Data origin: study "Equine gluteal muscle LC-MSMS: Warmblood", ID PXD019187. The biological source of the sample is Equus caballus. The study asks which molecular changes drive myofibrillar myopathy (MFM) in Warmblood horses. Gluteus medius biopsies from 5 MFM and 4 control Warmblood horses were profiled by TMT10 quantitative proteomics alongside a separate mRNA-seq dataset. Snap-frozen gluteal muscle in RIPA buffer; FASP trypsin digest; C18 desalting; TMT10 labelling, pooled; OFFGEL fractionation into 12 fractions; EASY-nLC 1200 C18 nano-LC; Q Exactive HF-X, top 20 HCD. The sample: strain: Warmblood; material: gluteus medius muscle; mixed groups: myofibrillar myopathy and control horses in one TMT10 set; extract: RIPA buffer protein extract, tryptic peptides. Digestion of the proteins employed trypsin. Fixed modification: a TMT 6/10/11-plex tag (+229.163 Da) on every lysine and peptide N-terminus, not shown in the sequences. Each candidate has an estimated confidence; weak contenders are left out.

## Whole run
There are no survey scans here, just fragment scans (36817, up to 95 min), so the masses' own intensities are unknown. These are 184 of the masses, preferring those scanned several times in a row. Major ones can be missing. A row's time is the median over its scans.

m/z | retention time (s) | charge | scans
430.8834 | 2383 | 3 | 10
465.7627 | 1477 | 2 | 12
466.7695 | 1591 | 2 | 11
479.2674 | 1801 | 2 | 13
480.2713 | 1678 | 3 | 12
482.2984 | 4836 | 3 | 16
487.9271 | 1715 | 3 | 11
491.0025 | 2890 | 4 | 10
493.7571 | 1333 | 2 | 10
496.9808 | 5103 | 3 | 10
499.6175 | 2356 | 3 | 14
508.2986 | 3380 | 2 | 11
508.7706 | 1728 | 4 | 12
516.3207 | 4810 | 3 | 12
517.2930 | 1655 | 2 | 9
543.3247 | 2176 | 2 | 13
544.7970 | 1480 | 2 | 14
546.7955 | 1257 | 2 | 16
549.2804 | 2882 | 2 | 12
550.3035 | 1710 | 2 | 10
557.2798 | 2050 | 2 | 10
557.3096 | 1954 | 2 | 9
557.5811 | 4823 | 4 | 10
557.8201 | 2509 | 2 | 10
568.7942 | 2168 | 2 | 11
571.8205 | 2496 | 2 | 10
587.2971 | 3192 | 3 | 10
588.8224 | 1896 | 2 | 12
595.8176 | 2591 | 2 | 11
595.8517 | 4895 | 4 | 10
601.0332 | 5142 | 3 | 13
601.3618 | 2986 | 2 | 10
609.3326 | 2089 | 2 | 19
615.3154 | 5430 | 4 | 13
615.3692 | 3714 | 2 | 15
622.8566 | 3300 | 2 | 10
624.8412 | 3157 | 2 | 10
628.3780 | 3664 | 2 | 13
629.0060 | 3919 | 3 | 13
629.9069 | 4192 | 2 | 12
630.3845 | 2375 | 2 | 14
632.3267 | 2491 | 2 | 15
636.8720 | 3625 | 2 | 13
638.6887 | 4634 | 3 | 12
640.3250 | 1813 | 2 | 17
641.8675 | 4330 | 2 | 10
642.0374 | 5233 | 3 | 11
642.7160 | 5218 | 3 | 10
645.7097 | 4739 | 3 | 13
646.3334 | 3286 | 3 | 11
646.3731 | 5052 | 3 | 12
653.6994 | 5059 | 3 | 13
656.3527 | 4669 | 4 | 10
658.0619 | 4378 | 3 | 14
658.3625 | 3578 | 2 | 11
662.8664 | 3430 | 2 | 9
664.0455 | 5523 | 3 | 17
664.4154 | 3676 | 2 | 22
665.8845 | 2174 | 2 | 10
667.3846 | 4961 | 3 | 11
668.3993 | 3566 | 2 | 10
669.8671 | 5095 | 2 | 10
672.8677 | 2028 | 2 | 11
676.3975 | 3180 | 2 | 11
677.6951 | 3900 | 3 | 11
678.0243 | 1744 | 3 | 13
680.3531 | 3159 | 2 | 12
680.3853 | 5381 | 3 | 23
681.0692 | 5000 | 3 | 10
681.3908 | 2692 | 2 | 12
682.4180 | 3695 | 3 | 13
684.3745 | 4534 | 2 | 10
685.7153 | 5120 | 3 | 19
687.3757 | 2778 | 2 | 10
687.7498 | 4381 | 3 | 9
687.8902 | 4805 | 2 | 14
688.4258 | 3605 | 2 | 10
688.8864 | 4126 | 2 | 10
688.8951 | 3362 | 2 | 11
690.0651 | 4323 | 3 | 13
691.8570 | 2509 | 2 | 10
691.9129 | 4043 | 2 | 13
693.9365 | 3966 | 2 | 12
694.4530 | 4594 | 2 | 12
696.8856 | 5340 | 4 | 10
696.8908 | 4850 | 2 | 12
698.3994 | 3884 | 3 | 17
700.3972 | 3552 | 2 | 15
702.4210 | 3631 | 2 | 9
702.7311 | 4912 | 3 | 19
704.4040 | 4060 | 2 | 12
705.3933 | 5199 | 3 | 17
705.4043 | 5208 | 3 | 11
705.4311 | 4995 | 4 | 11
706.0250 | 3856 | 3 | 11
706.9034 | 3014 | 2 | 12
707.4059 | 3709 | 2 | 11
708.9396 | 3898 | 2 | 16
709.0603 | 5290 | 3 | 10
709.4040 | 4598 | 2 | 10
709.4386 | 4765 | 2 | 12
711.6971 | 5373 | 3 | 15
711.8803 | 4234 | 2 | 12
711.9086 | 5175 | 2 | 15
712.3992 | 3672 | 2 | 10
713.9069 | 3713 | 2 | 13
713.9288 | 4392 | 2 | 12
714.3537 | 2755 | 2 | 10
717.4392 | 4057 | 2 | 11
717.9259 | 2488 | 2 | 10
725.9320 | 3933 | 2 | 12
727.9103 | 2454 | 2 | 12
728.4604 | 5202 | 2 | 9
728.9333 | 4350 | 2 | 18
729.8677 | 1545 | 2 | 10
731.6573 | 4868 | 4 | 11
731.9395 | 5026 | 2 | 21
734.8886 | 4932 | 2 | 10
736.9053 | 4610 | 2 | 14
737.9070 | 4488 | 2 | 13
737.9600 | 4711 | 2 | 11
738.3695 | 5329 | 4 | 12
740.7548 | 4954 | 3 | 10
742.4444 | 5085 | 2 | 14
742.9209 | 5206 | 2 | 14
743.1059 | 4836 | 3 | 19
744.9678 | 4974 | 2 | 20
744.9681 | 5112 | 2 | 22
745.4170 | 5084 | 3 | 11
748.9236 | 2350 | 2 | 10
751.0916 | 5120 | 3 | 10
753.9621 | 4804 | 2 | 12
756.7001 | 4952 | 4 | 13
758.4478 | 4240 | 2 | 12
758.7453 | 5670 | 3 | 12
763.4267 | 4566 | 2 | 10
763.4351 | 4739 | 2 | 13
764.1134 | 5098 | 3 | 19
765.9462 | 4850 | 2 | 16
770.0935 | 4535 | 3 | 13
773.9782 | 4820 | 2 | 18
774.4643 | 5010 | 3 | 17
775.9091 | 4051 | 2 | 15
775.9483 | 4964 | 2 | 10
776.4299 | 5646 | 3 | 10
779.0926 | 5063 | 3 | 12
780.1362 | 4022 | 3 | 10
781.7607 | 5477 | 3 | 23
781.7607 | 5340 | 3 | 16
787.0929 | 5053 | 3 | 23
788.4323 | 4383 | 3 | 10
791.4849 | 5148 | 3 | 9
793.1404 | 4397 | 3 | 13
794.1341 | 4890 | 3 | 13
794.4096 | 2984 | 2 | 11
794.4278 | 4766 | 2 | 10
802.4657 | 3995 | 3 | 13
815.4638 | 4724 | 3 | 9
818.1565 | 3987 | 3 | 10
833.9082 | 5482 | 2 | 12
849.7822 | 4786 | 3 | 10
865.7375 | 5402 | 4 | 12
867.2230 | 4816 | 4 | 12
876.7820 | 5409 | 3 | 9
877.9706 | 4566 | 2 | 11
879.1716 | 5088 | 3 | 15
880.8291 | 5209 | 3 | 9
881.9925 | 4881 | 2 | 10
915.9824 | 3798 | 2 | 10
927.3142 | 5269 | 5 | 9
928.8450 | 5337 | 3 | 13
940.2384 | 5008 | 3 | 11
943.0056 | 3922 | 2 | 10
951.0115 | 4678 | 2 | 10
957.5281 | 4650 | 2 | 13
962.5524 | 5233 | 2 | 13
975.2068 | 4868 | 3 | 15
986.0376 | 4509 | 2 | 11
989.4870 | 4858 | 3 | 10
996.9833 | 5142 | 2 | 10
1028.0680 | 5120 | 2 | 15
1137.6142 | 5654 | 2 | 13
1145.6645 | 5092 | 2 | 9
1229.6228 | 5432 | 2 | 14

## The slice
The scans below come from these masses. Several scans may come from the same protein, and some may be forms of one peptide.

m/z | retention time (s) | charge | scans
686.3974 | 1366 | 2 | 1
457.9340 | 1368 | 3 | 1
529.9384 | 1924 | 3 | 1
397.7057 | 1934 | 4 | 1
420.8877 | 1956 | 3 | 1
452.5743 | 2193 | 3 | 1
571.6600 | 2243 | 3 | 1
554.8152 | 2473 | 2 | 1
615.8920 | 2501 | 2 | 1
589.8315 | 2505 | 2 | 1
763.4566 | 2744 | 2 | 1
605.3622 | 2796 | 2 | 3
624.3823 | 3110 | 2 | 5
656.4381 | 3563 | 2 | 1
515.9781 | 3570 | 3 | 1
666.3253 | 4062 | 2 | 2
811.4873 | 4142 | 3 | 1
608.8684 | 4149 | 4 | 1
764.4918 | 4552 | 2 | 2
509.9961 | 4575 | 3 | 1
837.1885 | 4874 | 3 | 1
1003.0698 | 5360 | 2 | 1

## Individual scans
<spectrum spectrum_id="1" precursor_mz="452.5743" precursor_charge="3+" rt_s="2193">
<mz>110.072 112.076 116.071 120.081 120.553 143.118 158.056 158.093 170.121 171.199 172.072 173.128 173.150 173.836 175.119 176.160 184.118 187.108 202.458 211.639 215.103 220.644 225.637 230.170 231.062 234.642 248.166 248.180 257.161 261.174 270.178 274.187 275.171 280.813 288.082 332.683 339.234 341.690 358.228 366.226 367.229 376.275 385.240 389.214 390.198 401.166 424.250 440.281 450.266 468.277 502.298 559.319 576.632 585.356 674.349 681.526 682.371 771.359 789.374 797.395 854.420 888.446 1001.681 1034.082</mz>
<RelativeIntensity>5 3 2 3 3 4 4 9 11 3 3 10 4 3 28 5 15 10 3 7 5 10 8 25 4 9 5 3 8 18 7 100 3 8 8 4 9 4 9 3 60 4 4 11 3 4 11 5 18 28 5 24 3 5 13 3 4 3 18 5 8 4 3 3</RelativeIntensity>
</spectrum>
Explained peaks: 110.072 (immonium H) | 158.093 (y1-NH3) | 175.119 (y1) | 184.118 (b1 2+) | 187.108 (int(VD-CO)) | 215.103 (int(VD)) | 225.637 (b2-H2O 2+) | 230.170 (whole tag) | 231.062 (int(DD)) | 234.642 (b2 2+) | 257.161 (y2-NH3) | 274.187 (y2) | 275.171 (b3-H2O 2+) | 288.082 (int(DDG)) | 332.683 (b4-H2O 2+) | 339.234 (a1) | 341.690 (b4 2+) | 367.229 (b1) | 389.214 (y3) | 390.198 (b5-H2O 2+) | 401.166 (int(DDGL)) | 440.281 (a2) | 450.266 (b2-H2O) | 468.277 (b2) | 502.298 (y4) | 559.319 (y5) | 674.349 (y6) | 682.371 (b4) | 771.359 (y7-H2O) | 789.374 (y7) | 797.395 (b5) | 854.420 (b6) | 888.446 (y8)
Best match: HTVDDGLDVR (0.99)

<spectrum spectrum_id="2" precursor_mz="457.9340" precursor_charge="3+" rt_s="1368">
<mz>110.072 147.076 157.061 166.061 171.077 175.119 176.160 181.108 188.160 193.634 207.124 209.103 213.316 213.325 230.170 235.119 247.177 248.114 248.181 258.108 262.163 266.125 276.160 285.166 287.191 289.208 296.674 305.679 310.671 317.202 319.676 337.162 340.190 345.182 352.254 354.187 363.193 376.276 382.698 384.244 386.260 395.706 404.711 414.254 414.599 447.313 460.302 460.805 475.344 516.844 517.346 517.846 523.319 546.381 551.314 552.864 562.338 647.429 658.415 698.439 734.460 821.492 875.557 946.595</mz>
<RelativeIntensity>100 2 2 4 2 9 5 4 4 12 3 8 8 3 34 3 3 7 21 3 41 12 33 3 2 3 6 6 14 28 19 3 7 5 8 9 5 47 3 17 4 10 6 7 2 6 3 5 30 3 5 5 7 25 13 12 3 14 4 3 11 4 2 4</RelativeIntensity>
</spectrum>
Explained peaks: 110.072 (immonium H) | 207.124 (int(PH-CO)) | 230.170 (whole tag) | 235.119 (int(PH)) | 276.160 (b3 2+) | 289.208 (a1) | 310.671 (b4-H2O 2+) | 317.202 (b1) | 319.676 (b4 2+) | 354.187 (b5-H2O 2+) | 363.193 (b5 2+) | 376.276 (y1) | 386.260 (a2) | 404.711 (b6-H2O 2+) | 414.254 (b2) | 475.344 (y2) | 523.319 (a3) | 546.381 (y3) | 551.314 (b3) | 647.429 (y4) | 734.460 (y5) | 821.492 (y6)
Best match: SPHSSTAVK (0.99)

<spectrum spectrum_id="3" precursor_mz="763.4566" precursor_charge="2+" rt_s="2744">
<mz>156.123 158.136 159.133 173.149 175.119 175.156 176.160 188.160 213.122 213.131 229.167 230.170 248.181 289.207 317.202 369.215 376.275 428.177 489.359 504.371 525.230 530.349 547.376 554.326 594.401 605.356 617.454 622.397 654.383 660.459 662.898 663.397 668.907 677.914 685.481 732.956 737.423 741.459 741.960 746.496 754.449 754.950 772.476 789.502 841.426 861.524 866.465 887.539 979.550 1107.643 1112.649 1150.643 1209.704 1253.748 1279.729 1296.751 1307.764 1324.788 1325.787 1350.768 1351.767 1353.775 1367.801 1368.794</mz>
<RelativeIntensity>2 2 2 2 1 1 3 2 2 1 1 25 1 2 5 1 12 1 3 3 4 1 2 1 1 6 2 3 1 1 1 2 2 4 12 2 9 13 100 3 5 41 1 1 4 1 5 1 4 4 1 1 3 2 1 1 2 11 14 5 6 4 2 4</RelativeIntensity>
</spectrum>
Explained peaks: 230.170 (whole tag) | 289.207 (a1) | 317.202 (b1) | 376.275 (y1) | 428.177 (int(PQSD)) | 489.359 (y2) | 525.230 (int(PPQSD)) | 605.356 (y9 2+) | 685.481 (y4) | 754.449 (p-H2O 2+) | 841.426 (b6) | 887.539 (y6) | 1112.649 (y8) | 1209.704 (y9)
Best match: SPPQSDPVLK (0.99)

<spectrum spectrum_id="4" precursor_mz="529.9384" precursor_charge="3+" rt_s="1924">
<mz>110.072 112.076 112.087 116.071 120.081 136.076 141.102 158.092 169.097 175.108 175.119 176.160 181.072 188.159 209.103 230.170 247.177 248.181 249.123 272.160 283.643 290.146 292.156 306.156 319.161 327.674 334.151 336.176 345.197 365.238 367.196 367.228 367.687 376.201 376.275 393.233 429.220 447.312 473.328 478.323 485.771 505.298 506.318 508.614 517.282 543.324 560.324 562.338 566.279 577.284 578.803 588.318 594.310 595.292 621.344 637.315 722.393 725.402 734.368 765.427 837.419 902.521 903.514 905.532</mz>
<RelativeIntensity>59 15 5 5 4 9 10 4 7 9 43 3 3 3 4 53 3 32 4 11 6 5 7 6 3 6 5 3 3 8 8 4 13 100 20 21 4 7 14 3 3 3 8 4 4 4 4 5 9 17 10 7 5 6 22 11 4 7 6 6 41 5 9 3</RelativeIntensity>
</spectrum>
Explained peaks: 110.072 (immonium H) | 112.087 (immonium R-NH3) | 136.076 (immonium Y) | 141.102 (int(PA-CO)) | 158.092 (y1-NH3) | 169.097 (int(PA)) | 175.119 (y1) | 209.103 (int(AH)) | 230.170 (whole tag) | 283.643 (y4-NH3 2+) | 290.146 (y2) | 292.156 (y4 2+) | 306.156 (int(PAH)) | 319.161 (y5-NH3 2+) | 327.674 (y5 2+) | 365.238 (a1) | 367.196 (y6-H2O 2+) | 367.687 (y6-NH3 2+) | 376.201 (y6 2+) | 393.233 (b1) | 429.220 (y3-NH3) | 478.323 (a2) | 506.318 (b2) | 566.279 (y4-NH3) | 577.284 (int(PAHRD)) | 621.344 (b3) | 637.315 (y5-NH3) | 722.393 (b4) | 734.368 (y6-NH3) | 837.419 (b5)
Best match: YIDTDPAHRDR (0.99)

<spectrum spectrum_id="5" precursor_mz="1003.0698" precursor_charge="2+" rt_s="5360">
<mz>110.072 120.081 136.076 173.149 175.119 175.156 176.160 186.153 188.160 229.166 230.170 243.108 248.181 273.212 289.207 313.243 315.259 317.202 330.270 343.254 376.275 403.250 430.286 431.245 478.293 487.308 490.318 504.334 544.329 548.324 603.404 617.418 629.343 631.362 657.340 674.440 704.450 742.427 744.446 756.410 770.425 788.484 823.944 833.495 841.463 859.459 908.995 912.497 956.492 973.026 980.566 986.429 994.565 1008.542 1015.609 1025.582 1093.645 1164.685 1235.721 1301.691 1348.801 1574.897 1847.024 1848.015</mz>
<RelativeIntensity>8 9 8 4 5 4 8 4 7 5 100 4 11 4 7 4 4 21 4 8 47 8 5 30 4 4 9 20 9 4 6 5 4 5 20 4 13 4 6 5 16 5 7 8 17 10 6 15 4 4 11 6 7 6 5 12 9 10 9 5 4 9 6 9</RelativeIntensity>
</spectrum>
Explained peaks: 120.081 (immonium F) | 230.170 (whole tag) | 289.207 (a1) | 317.202 (b1) | 376.275 (y1) | 403.250 (a2) | 431.245 (b2) | 487.308 (y2-NH3) | 504.334 (y2) | 617.418 (y3) | 629.343 (a4) | 657.340 (b4) | 704.450 (y4) | 742.427 (a5) | 770.425 (b5) | 833.495 (y5) | 841.463 (b6) | 912.497 (b7) | 980.566 (y6) | 994.565 (p-NH3 2+) | 1025.582 (b8) | 1093.645 (y7) | 1164.685 (y8) | 1235.721 (y9) | 1301.691 (b10) | 1348.801 (y10) | 1574.897 (y12)
Best match: SNPELAALFESIQK (0.50); SNPELAAIFESIQK (0.50)
The I/L forms fit the peaks equally well.

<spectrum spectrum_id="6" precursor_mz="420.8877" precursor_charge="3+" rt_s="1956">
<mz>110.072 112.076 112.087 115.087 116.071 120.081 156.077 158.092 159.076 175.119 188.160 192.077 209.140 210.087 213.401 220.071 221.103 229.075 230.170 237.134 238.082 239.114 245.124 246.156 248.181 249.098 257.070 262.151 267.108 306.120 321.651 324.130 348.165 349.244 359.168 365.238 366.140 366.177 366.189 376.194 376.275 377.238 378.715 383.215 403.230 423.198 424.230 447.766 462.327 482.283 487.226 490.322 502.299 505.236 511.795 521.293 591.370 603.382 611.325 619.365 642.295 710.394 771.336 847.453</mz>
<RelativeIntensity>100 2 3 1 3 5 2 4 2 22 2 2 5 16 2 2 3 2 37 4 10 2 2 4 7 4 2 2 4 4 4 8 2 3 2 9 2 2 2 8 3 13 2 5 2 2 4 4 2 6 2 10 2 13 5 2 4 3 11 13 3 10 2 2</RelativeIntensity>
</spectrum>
Explained peaks: 110.072 (immonium H) | 112.087 (immonium R-NH3) | 120.081 (immonium F) | 158.092 (y1-NH3) | 175.119 (y1) | 230.170 (whole tag) | 239.114 (int(EH-CO)) | 245.124 (y2-NH3) | 249.098 (int(EH-H2O)) | 262.151 (y2) | 267.108 (int(EH)) | 321.651 (y5 2+) | 349.244 (a1) | 359.168 (y3-NH3) | 376.194 (y3) | 377.238 (b1) | 378.715 (b4 2+) | 462.327 (a2) | 487.226 (y4-H2O) | 490.322 (b2) | 505.236 (y4) | 591.370 (a3) | 619.365 (b3) | 642.295 (y5) | 771.336 (y6)
Best match: FLEHENSR (0.99)

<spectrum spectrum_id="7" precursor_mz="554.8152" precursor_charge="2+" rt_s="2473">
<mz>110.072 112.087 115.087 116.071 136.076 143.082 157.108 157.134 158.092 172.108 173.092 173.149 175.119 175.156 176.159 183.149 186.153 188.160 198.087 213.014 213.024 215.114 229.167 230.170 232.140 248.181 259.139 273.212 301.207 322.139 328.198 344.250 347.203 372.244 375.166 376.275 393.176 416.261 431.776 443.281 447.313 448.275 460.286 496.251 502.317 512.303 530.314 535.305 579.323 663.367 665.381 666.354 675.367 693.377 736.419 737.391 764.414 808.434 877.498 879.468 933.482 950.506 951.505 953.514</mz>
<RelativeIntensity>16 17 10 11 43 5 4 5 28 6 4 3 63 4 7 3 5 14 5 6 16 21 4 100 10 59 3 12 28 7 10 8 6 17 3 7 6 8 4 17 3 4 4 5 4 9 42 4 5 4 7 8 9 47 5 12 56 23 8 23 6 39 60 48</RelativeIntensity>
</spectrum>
Explained peaks: 112.087 (immonium R-NH3) | 115.087 (int(AA-CO)) | 136.076 (immonium Y) | 143.082 (int(AA)) | 157.108 (y1-H2O) | 158.092 (y1-NH3) | 175.119 (y1) | 215.114 (y2-NH3) | 230.170 (whole tag) | 232.140 (y2) | 273.212 (a1) | 301.207 (b1) | 322.139 (int(ASY)) | 328.198 (y3-NH3) | 344.250 (a2) | 372.244 (b2) | 393.176 (int(AASY)) | 416.261 (y4) | 443.281 (b3) | 502.317 (a4) | 512.303 (b4-H2O) | 530.314 (b4) | 579.323 (y5) | 665.381 (a5) | 666.354 (y6) | 675.367 (b5-H2O) | 693.377 (b5) | 736.419 (a6) | 737.391 (y7) | 764.414 (b6) | 808.434 (y8) | 877.498 (b7)
Best match: AAASYALGR (0.99)

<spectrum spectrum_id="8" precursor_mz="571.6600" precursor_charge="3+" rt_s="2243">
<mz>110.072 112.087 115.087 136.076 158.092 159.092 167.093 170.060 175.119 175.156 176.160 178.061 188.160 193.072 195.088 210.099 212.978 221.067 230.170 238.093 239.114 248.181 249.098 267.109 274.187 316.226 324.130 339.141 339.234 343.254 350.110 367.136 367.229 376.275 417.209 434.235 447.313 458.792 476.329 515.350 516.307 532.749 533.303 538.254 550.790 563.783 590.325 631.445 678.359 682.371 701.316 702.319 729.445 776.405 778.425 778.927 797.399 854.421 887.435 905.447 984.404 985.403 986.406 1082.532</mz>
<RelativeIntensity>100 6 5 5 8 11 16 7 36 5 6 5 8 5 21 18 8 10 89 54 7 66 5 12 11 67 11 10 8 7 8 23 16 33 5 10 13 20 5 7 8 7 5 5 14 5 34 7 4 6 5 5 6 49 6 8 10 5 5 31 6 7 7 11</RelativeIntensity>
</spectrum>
Relative to scan 1, the neutral mass is about 357.26 Da heavier. Shared peaks include scan 1's b1, b4, b5 and b6. Moved by the same mass: that scan's y2 to 631.445 (y3 here).
Explained peaks: 110.072 (immonium H) | 112.087 (immonium R-NH3) | 230.170 (whole tag) | 316.226 (y3 2+) | 339.234 (a1) | 367.229 (b1) | 376.275 (y1) | 458.792 (y6 2+) | 515.350 (y2-NH3) | 516.307 (y7 2+) | 631.445 (y3) | 682.371 (b4) | 729.445 (y4-NH3) | 797.399 (b5) | 854.421 (b6) | 1082.532 (b8)
Best match: HTVDDGLDVRK (0.99)

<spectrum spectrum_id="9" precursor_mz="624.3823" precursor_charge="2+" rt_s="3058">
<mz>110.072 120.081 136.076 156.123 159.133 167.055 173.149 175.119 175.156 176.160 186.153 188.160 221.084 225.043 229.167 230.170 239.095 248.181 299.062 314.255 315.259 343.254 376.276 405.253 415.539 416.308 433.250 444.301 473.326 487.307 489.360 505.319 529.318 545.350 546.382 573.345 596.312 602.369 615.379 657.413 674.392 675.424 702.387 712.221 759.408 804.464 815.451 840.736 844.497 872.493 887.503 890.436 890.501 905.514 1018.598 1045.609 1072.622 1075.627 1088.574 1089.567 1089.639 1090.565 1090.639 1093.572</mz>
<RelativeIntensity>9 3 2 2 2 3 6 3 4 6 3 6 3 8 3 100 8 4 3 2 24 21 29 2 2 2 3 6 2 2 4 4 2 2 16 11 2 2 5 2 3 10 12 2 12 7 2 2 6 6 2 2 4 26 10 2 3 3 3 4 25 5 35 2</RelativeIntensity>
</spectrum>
Explained peaks: 230.170 (whole tag) | 315.259 (a1) | 343.254 (b1) | 376.276 (y1) | 416.308 (a2) | 444.301 (b2) | 489.360 (y2) | 545.350 (a3) | 546.382 (y3) | 573.345 (b3) | 615.379 (p-H2O 2+) | 657.413 (y4-H2O) | 674.392 (a4) | 675.424 (y4) | 702.387 (b4) | 759.408 (b5) | 804.464 (y5) | 844.497 (a6) | 872.493 (b6) | 887.503 (y6-H2O) | 905.514 (y6)
Best match: ITEEGLK (0.99)

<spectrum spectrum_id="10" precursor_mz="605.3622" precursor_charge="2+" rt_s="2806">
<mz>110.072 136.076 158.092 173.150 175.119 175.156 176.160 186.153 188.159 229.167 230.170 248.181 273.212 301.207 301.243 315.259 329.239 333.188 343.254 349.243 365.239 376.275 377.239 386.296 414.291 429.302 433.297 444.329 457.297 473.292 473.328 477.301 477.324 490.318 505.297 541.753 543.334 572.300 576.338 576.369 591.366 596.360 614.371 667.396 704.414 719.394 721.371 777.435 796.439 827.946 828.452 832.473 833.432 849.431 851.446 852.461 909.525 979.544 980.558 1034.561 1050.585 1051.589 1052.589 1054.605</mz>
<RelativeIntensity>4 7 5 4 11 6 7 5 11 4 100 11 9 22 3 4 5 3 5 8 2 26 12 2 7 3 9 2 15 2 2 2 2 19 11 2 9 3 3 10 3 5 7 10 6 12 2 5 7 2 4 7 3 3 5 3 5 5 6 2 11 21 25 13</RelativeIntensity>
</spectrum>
Explained peaks: 136.076 (immonium Y) | 230.170 (whole tag) | 273.212 (a1) | 301.207 (b1) | 376.275 (y1) | 386.296 (a2) | 414.291 (b2) | 433.297 (y2) | 543.334 (b3) | 596.360 (y3) | 614.371 (b4) | 667.396 (y4) | 777.435 (b5) | 796.439 (y5) | 909.525 (y6)
Best match: AIEAYGK (0.99)

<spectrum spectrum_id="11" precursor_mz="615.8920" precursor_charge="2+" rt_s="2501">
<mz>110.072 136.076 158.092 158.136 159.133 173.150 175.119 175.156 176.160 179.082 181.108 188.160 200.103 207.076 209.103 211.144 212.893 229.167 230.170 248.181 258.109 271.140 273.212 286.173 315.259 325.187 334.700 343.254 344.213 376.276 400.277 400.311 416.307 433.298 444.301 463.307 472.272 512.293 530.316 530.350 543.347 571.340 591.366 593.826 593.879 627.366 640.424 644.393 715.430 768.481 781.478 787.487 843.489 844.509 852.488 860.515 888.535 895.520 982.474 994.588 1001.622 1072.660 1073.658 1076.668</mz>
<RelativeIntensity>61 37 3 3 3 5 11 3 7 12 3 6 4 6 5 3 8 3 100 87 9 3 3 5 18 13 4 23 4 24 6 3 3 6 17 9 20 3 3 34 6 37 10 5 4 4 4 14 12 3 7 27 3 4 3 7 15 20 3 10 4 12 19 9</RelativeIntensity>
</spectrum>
Explained peaks: 230.170 (whole tag) | 315.259 (a1) | 343.254 (b1) | 376.276 (y1) | 416.307 (a2) | 444.301 (b2) | 463.307 (y2) | 591.366 (y3) | 640.424 (b4) | 768.481 (b5) | 787.487 (y5) | 888.535 (y6)
Best match: ITPVQSK (0.99)
Probable co-eluting peptide: NQVPINVHANPGK [z=3] - 433.298 (y2) | 472.272 (b2) | 530.350 (y3) | 571.340 (b3) | 644.393 (y4) | 715.430 (y5) | 781.478 (b5) | 852.488 (y6) | 895.520 (b6) | 994.588 (b7)

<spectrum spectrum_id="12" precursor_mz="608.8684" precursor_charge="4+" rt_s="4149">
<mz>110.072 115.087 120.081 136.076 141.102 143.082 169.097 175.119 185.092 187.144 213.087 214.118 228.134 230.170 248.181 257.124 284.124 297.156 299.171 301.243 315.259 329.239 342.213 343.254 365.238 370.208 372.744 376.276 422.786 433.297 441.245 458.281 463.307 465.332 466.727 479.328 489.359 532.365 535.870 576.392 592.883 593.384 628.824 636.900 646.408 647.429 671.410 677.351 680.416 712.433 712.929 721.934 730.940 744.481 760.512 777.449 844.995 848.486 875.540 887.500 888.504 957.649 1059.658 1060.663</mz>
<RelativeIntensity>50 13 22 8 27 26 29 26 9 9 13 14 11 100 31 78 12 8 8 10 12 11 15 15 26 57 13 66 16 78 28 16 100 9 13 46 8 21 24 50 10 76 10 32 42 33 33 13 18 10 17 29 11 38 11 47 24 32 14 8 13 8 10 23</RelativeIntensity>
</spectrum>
Explained peaks: 230.170 (whole tag) | 284.124 (int(DPA)) | 372.744 (y5 2+) | 376.276 (y1) | 422.786 (b4 2+) | 463.307 (y2) | 479.328 (b5 2+) | 535.870 (b6 2+) | 576.392 (y3) | 593.384 (b7 2+) | 636.900 (b8 2+) | 647.429 (y4) | 671.410 (b9-H2O 2+) | 680.416 (b9 2+) | 721.934 (b10-H2O 2+) | 730.940 (b10 2+) | 744.481 (y5) | 844.995 (b12 2+) | 957.649 (b5)
Best match: KGSLLIDSSTIDPAISK (0.99)

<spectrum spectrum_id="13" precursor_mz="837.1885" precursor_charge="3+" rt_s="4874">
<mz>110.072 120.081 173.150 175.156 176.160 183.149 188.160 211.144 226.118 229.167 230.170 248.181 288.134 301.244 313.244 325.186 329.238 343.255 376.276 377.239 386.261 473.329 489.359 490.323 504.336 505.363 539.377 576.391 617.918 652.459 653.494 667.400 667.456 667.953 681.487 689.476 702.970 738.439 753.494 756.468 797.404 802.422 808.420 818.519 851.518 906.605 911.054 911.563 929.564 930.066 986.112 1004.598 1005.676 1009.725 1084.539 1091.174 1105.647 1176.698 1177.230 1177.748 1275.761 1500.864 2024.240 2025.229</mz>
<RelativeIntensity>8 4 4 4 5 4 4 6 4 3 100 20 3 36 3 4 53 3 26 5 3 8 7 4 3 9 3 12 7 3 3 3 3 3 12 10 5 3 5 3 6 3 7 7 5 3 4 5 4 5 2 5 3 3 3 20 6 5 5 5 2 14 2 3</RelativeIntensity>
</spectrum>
Explained peaks: 183.149 (int(PI-CO)) | 211.144 (int(PI)) | 226.118 (int(PQ)) | 230.170 (whole tag) | 288.134 (int(TW)) | 301.244 (a1) | 325.186 (int(PQV)) | 329.238 (b1) | 376.276 (y1) | 489.359 (y2) | 505.363 (b5 2+) | 539.377 (b3) | 576.391 (y3) | 617.918 (b7 2+) | 652.459 (b4) | 667.456 (b8 2+) | 667.953 (b8 2+ isotope) | 681.487 (int(PIIK)) | 689.476 (y4) | 702.970 (b9 2+) | 753.494 (b10 2+) | 818.519 (y5) | 906.605 (int(PIIKPQ)) | 911.054 (b12 2+) | 911.563 (b12 2+ isotope) | 929.564 (y12 2+) | 930.066 (y12 2+ isotope) | 986.112 (y13 2+) | 1004.598 (y6) | 1009.725 (b5) | 1091.174 (y15 2+) | 1105.647 (y7) | 1275.761 (y9) | 1500.864 (y11)
Best match: VPIIKPQVATWELSIK (0.99)

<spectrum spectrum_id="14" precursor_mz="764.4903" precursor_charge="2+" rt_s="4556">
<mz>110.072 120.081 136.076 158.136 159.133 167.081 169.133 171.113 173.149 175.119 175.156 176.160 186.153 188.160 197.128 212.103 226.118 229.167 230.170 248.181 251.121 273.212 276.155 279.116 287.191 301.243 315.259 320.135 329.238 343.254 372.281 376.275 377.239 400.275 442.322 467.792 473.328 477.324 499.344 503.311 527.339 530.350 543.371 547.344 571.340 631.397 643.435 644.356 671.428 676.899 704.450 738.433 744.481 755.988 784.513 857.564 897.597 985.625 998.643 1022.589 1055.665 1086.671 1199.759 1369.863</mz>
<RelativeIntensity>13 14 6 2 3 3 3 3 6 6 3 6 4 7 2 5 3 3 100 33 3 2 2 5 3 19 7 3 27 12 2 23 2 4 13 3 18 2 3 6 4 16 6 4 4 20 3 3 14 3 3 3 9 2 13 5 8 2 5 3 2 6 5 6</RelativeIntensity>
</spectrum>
Explained peaks: 230.170 (whole tag) | 301.243 (a1) | 329.238 (b1) | 376.275 (y1) | 442.322 (b2) | 473.328 (y2) | 530.350 (y3) | 543.371 (b3) | 631.397 (y4) | 643.435 (a4) | 671.428 (b4) | 744.481 (y5) | 755.988 (p-NH3 2+) | 784.513 (b5) | 857.564 (y6) | 897.597 (b6) | 985.625 (y7) | 998.643 (b7) | 1055.665 (b8) | 1086.671 (y8) | 1199.759 (y9)
Best match: VLTQLITGPK (0.99)

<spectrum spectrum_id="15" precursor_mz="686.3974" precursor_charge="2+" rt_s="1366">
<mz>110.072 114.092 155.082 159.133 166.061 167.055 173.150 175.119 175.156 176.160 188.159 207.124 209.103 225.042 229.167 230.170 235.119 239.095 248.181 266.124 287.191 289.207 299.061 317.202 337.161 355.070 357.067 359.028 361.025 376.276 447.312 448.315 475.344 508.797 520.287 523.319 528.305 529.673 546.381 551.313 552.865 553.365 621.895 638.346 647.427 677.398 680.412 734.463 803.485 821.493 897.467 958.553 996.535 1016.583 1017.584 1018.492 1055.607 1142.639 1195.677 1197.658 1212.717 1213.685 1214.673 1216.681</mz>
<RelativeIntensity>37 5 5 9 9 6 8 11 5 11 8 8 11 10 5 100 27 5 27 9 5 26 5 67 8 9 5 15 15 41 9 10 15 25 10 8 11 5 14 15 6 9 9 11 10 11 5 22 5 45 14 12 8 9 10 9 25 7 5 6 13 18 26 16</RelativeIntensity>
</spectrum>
Same neutral mass as scan 2, in a different charge state and at about the same time. Recurring here: that scan's b1, b3, y1, y2, y3, y4, y5 and y6.
Explained peaks: 110.072 (immonium H) | 207.124 (int(PH-CO)) | 230.170 (whole tag) | 235.119 (int(PH)) | 289.207 (a1) | 317.202 (b1) | 376.276 (y1) | 475.344 (y2) | 523.319 (a3) | 528.305 (y8 2+) | 546.381 (y3) | 551.313 (b3) | 638.346 (b4) | 647.427 (y4) | 677.398 (p-H2O 2+) | 734.463 (y5) | 803.485 (y6-H2O) | 821.493 (y6) | 897.467 (b7) | 958.553 (y7) | 996.535 (b8) | 1055.607 (y8)
Best match: SPHSSTAVK (0.99)

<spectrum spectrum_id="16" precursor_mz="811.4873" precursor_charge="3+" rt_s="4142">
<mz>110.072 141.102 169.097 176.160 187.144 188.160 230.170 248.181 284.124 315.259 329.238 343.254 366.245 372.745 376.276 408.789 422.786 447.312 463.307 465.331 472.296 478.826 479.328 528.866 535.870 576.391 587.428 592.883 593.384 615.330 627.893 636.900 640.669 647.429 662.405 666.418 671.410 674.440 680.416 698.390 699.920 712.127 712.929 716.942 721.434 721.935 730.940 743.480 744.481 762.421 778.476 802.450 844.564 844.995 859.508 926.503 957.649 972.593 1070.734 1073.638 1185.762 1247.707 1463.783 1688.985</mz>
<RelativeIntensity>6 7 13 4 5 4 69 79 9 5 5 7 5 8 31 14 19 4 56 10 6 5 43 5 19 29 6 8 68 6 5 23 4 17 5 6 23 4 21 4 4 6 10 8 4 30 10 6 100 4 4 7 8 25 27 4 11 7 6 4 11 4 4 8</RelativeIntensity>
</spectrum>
Same neutral mass as scan 12, in a different charge state and at about the same time. Recurring here: that scan's b10 2+, b12 2+, y1, y2, y3, y4, y5 and y5 2+.
Explained peaks: 141.102 (int(PA-CO)) | 169.097 (int(PA)) | 230.170 (whole tag) | 284.124 (int(DPA)) | 366.245 (b3 2+) | 372.745 (y5 2+) | 376.276 (y1) | 422.786 (b4 2+) | 463.307 (y2) | 479.328 (b5 2+) | 535.870 (b6 2+) | 576.391 (y3) | 587.428 (b1) | 593.384 (b7 2+) | 627.893 (b8-H2O 2+) | 636.900 (b8 2+) | 647.429 (y4) | 671.410 (b9-H2O 2+) | 680.416 (b9 2+) | 721.935 (b10-H2O 2+) | 730.940 (b10 2+) | 744.481 (y5) | 778.476 (b11-H2O 2+) | 844.564 (b4) | 844.995 (b12 2+) | 859.508 (y6) | 957.649 (b5) | 972.593 (y7) | 1070.734 (b6) | 1073.638 (y8) | 1185.762 (b7) | 1247.707 (y10) | 1688.985 (b12)
Best match: KGSLLIDSSTIDPAISK (0.99)

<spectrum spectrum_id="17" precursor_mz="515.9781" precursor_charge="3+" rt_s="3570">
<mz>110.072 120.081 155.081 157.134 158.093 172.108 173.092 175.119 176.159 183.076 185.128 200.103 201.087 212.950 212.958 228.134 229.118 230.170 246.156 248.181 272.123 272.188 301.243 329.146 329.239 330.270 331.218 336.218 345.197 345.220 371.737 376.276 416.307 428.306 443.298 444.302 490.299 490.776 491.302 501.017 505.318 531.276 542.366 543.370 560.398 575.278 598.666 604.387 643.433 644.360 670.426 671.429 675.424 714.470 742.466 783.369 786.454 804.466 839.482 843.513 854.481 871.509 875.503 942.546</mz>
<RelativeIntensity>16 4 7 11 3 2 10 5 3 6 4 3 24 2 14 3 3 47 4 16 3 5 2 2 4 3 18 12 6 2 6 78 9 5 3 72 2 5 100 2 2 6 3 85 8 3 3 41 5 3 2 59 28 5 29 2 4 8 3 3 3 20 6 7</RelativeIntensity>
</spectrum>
Explained peaks: 157.134 (int(AL-CO)) | 172.108 (int(QA-CO)) | 173.092 (int(AE-CO)) | 183.076 (int(AE-H2O)) | 185.128 (int(AL)) | 200.103 (int(QA)) | 201.087 (int(AE)) | 228.134 (int(VQ)) | 229.118 (int(LD)) | 230.170 (whole tag) | 246.156 (y2 2+) | 272.123 (int(AEA)) | 329.146 (int(QAE)) | 331.218 (b1) | 376.276 (y1) | 416.307 (a2) | 444.302 (b2) | 491.302 (y2) | 543.370 (b3) | 604.387 (y3) | 643.433 (a4) | 671.429 (b4) | 675.424 (y4) | 714.470 (a5) | 742.466 (b5) | 786.454 (y5-H2O) | 804.466 (y5) | 843.513 (a6) | 854.481 (b6-NH3) | 871.509 (b6) | 875.503 (y6) | 942.546 (b7)
Best match: TLVQAEALDK (0.99)

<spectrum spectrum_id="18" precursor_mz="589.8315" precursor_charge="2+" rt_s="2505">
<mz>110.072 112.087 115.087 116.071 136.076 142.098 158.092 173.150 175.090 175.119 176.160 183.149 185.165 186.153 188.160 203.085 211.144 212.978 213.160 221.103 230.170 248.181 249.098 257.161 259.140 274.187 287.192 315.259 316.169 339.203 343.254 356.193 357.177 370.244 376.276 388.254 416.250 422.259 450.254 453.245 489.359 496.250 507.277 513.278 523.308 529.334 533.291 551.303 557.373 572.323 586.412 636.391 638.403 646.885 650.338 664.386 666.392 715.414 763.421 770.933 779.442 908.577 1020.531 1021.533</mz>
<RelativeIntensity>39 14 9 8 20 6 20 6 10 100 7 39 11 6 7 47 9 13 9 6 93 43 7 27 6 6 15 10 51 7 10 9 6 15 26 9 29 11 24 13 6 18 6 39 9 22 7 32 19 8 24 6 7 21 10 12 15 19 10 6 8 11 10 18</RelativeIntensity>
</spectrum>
Explained peaks: 110.072 (immonium H) | 112.087 (immonium R-NH3) | 158.092 (y1-NH3) | 175.119 (y1) | 230.170 (whole tag) | 388.254 (a1) | 416.250 (b1) | 496.250 (y5-NH3) | 513.278 (y5) | 529.334 (b2) | 638.403 (a3) | 650.338 (y6) | 666.392 (b3)
Best match: WIHPPSGR (0.99)

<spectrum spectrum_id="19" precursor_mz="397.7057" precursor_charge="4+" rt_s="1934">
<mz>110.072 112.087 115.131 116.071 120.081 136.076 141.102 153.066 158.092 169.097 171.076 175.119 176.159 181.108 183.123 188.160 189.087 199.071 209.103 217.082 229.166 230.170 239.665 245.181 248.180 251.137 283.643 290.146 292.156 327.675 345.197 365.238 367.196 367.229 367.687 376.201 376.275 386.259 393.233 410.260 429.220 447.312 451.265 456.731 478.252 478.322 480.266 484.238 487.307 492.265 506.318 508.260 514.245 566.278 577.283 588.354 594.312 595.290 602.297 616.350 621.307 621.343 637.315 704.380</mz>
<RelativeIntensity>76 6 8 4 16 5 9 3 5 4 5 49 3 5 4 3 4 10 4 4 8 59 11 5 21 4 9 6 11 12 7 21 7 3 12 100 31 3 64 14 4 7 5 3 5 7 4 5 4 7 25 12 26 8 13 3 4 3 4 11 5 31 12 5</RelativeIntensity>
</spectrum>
Same neutral mass as scan 4, at another charge and at about the same time. Shared peaks include scan 4's b1, b2, b3, y1, y2, y4 2+, y5 2+ and y6 2+.
Explained peaks: 110.072 (immonium H) | 112.087 (immonium R-NH3) | 136.076 (immonium Y) | 141.102 (int(PA-CO)) | 158.092 (y1-NH3) | 169.097 (int(PA)) | 175.119 (y1) | 181.108 (int(AH-CO)) | 189.087 (int(DT-CO)) | 199.071 (int(DT-H2O)) | 209.103 (int(AH)) | 217.082 (int(DT)) | 230.170 (whole tag) | 251.137 (y6 3+) | 283.643 (y4-NH3 2+) | 290.146 (y2) | 292.156 (y4 2+) | 327.675 (y5 2+) | 365.238 (a1) | 367.196 (y6-H2O 2+) | 367.687 (y6-NH3 2+) | 376.201 (y6 2+) | 393.233 (b1) | 429.220 (y3-NH3) | 478.322 (a2) | 484.238 (y8 2+) | 506.318 (b2) | 566.278 (y4-NH3) | 577.283 (int(PAHRD)) | 621.343 (b3) | 637.315 (y5-NH3) | 704.380 (b4-H2O)
Best match: YIDTDPAHRDR (0.99)

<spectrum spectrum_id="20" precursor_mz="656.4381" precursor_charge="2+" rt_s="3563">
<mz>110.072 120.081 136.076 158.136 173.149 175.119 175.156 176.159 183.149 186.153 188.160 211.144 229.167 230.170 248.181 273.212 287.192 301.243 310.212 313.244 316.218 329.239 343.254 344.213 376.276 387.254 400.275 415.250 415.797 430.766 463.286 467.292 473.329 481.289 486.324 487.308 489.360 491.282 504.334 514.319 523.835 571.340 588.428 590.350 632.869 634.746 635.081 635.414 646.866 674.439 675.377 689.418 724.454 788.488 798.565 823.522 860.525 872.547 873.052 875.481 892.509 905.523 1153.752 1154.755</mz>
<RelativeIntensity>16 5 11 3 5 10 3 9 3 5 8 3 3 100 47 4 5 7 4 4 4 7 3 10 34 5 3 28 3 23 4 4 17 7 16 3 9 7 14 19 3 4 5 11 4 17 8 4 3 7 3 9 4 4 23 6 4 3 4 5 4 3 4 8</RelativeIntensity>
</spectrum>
Explained peaks: 230.170 (whole tag) | 287.192 (b1) | 310.212 (int(VPL)) | 376.276 (y1) | 387.254 (a2) | 415.250 (b2) | 486.324 (a3) | 489.360 (y2) | 514.319 (b3) | 588.428 (y3) | 724.454 (b5) | 798.565 (y5) | 823.522 (b6)
Best match: GQVPLVIK (0.99)

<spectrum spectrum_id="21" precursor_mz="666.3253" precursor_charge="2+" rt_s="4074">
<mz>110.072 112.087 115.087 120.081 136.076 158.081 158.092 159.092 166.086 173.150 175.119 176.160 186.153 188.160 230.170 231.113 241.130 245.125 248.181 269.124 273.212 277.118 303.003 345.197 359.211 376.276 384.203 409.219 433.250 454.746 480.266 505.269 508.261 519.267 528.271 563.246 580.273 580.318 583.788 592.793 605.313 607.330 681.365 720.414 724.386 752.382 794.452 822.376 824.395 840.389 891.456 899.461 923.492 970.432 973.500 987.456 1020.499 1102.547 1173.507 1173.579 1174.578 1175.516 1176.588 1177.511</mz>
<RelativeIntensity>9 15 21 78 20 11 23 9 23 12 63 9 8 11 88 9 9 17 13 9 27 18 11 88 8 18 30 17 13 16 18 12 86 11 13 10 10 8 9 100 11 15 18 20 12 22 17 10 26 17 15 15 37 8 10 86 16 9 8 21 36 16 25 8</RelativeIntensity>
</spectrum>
Explained peaks: 112.087 (immonium R-NH3) | 120.081 (immonium F) | 136.076 (immonium Y) | 166.086 (y1) | 230.170 (whole tag) | 277.118 (y2-H2O) | 345.197 (b1) | 454.746 (b5 2+) | 480.266 (a2) | 508.261 (b2) | 519.267 (b6 2+) | 563.246 (y4-NH3) | 580.273 (y4) | 583.788 (b7 2+) | 605.313 (b3) | 724.386 (a4) | 752.382 (b4) | 824.395 (y6) | 891.456 (b5-NH3) | 970.432 (y7-NH3) | 987.456 (y7) | 1020.499 (b6-NH3)
Best match: DYPFREEF (0.99)

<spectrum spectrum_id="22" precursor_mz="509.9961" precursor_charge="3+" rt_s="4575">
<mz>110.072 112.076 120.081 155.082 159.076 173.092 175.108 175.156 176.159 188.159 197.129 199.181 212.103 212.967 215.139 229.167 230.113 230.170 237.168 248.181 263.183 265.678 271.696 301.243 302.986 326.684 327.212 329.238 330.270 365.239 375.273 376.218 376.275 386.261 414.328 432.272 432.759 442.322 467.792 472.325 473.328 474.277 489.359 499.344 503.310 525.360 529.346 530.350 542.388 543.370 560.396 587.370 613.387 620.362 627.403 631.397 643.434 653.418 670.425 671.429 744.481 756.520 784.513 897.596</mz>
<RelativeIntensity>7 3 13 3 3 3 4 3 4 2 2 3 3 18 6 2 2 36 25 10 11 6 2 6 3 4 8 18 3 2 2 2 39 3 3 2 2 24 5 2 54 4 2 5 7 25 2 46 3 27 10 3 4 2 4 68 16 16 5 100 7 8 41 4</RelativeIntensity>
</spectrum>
The same neutral mass as scan 14, at another charge and at about the same time. Shared peaks include scan 14's b4, b5, b6, y1, y2, y3, y4 and y5.
Explained peaks: 155.082 (int(GP)) | 159.076 (int(TG)) | 197.129 (int(LT-H2O)) | 212.103 (int(TQ-H2O)) | 215.139 (int(LT)) | 230.113 (int(TQ)) | 230.170 (whole tag) | 237.168 (y2 2+) | 265.678 (y3 2+) | 301.243 (a1) | 329.238 (b1) | 376.275 (y1) | 414.328 (a2) | 442.322 (b2) | 473.328 (y2) | 525.360 (b3-H2O) | 530.350 (y3) | 543.370 (b3) | 613.387 (y4-H2O) | 631.397 (y4) | 643.434 (a4) | 653.418 (b4-H2O) | 671.429 (b4) | 744.481 (y5) | 756.520 (a5) | 784.513 (b5) | 897.596 (b6)
Best match: VLTQLITGPK (0.99)

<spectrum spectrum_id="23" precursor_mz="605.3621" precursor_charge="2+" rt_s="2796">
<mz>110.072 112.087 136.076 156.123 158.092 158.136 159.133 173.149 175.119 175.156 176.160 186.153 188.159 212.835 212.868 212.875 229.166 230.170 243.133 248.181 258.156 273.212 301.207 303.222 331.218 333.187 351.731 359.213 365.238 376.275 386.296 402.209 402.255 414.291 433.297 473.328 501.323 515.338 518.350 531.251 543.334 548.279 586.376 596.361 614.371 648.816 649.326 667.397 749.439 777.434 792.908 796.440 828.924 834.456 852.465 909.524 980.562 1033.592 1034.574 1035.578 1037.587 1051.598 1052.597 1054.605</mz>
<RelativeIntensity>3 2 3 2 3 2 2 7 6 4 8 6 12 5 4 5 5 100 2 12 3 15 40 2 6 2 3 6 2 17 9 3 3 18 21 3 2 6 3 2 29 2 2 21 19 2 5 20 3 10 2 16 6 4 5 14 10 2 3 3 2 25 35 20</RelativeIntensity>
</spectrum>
Same precursor as scan 10 and at about the same time. Shared peaks include scan 10's b4, b5, y1, y2, y3, y4, y5 and y6.
Explained peaks: 136.076 (immonium Y) | 230.170 (whole tag) | 243.133 (int(IE)) | 273.212 (a1) | 301.207 (b1) | 376.275 (y1) | 386.296 (a2) | 414.291 (b2) | 433.297 (y2) | 515.338 (a3) | 543.334 (b3) | 586.376 (a4) | 596.361 (y3) | 614.371 (b4) | 667.397 (y4) | 749.439 (a5) | 777.434 (b5) | 796.440 (y5) | 834.456 (b6) | 909.524 (y6)
Best match: AIEAYGK (0.99)

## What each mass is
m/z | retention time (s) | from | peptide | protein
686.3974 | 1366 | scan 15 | SPHSSTAVK | CAND2
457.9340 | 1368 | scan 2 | SPHSSTAVK | CAND2
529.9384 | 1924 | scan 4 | YIDTDPAHRDR | GSN
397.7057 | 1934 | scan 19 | YIDTDPAHRDR | GSN
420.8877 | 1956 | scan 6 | FLEHENSR | PCCA
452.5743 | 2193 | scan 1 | HTVDDGLDVR | CAND2
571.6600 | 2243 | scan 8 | HTVDDGLDVRK | CAND2
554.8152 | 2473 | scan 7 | AAASYALGR | CAND2
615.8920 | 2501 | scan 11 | ITPVQSK | AK4
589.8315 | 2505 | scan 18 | WIHPPSGR | AK4
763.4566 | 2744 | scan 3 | SPPQSDPVLK | GLOD4
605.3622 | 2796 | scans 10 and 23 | AIEAYGK | SGCD
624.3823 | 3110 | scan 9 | ITEEGLK | SGCD
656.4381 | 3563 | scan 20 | GQVPLVIK | CAND2
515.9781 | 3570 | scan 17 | TLVQAEALDK | AK4
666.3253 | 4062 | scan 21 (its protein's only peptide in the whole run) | DYPFREEF | AKR1B1 (rests on one peptide)
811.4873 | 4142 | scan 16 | KGSLLIDSSTIDPAISK | HIBADH
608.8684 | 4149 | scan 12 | KGSLLIDSSTIDPAISK | HIBADH
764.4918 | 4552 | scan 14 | VLTQLITGPK | SGCD
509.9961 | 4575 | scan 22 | VLTQLITGPK | SGCD
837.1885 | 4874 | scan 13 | VPIIKPQVATWELSIK | PCCA
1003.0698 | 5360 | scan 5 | SNPELAALFESIQK (I or L uncertain) | CAND2

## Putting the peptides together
- Scans 1, 2, 5, 7, 8, 15 and 20: 6 peptides of Cullin associated and neddylation dissociated 2 (putative) (CAND2, A0A3Q2HDN1). These scans cover residues 432-439, 832-840, 879-887, 1078-1088 and 1209-1222 of its 1236 residues.
- Scans 6 and 13: 2 peptides of Propionyl-CoA carboxylase alpha chain, mitochondrial (PCCA, F6ZEY5). These scans cover residues 543-566 of its 780 residues.
- Scans 9, 10, 14, 22 and 23: 3 peptides of Sarcoglycan delta (SGCD, F6TWW7). These scans cover residues 130-136 and 179-195 of its 348 residues.
- Scans 11, 17 and 18: 3 peptides of Adenylate kinase 4, mitochondrial (AK4, F7AWU9). These scans cover residues 92-101, 126-133 and 213-219 of its 222 residues.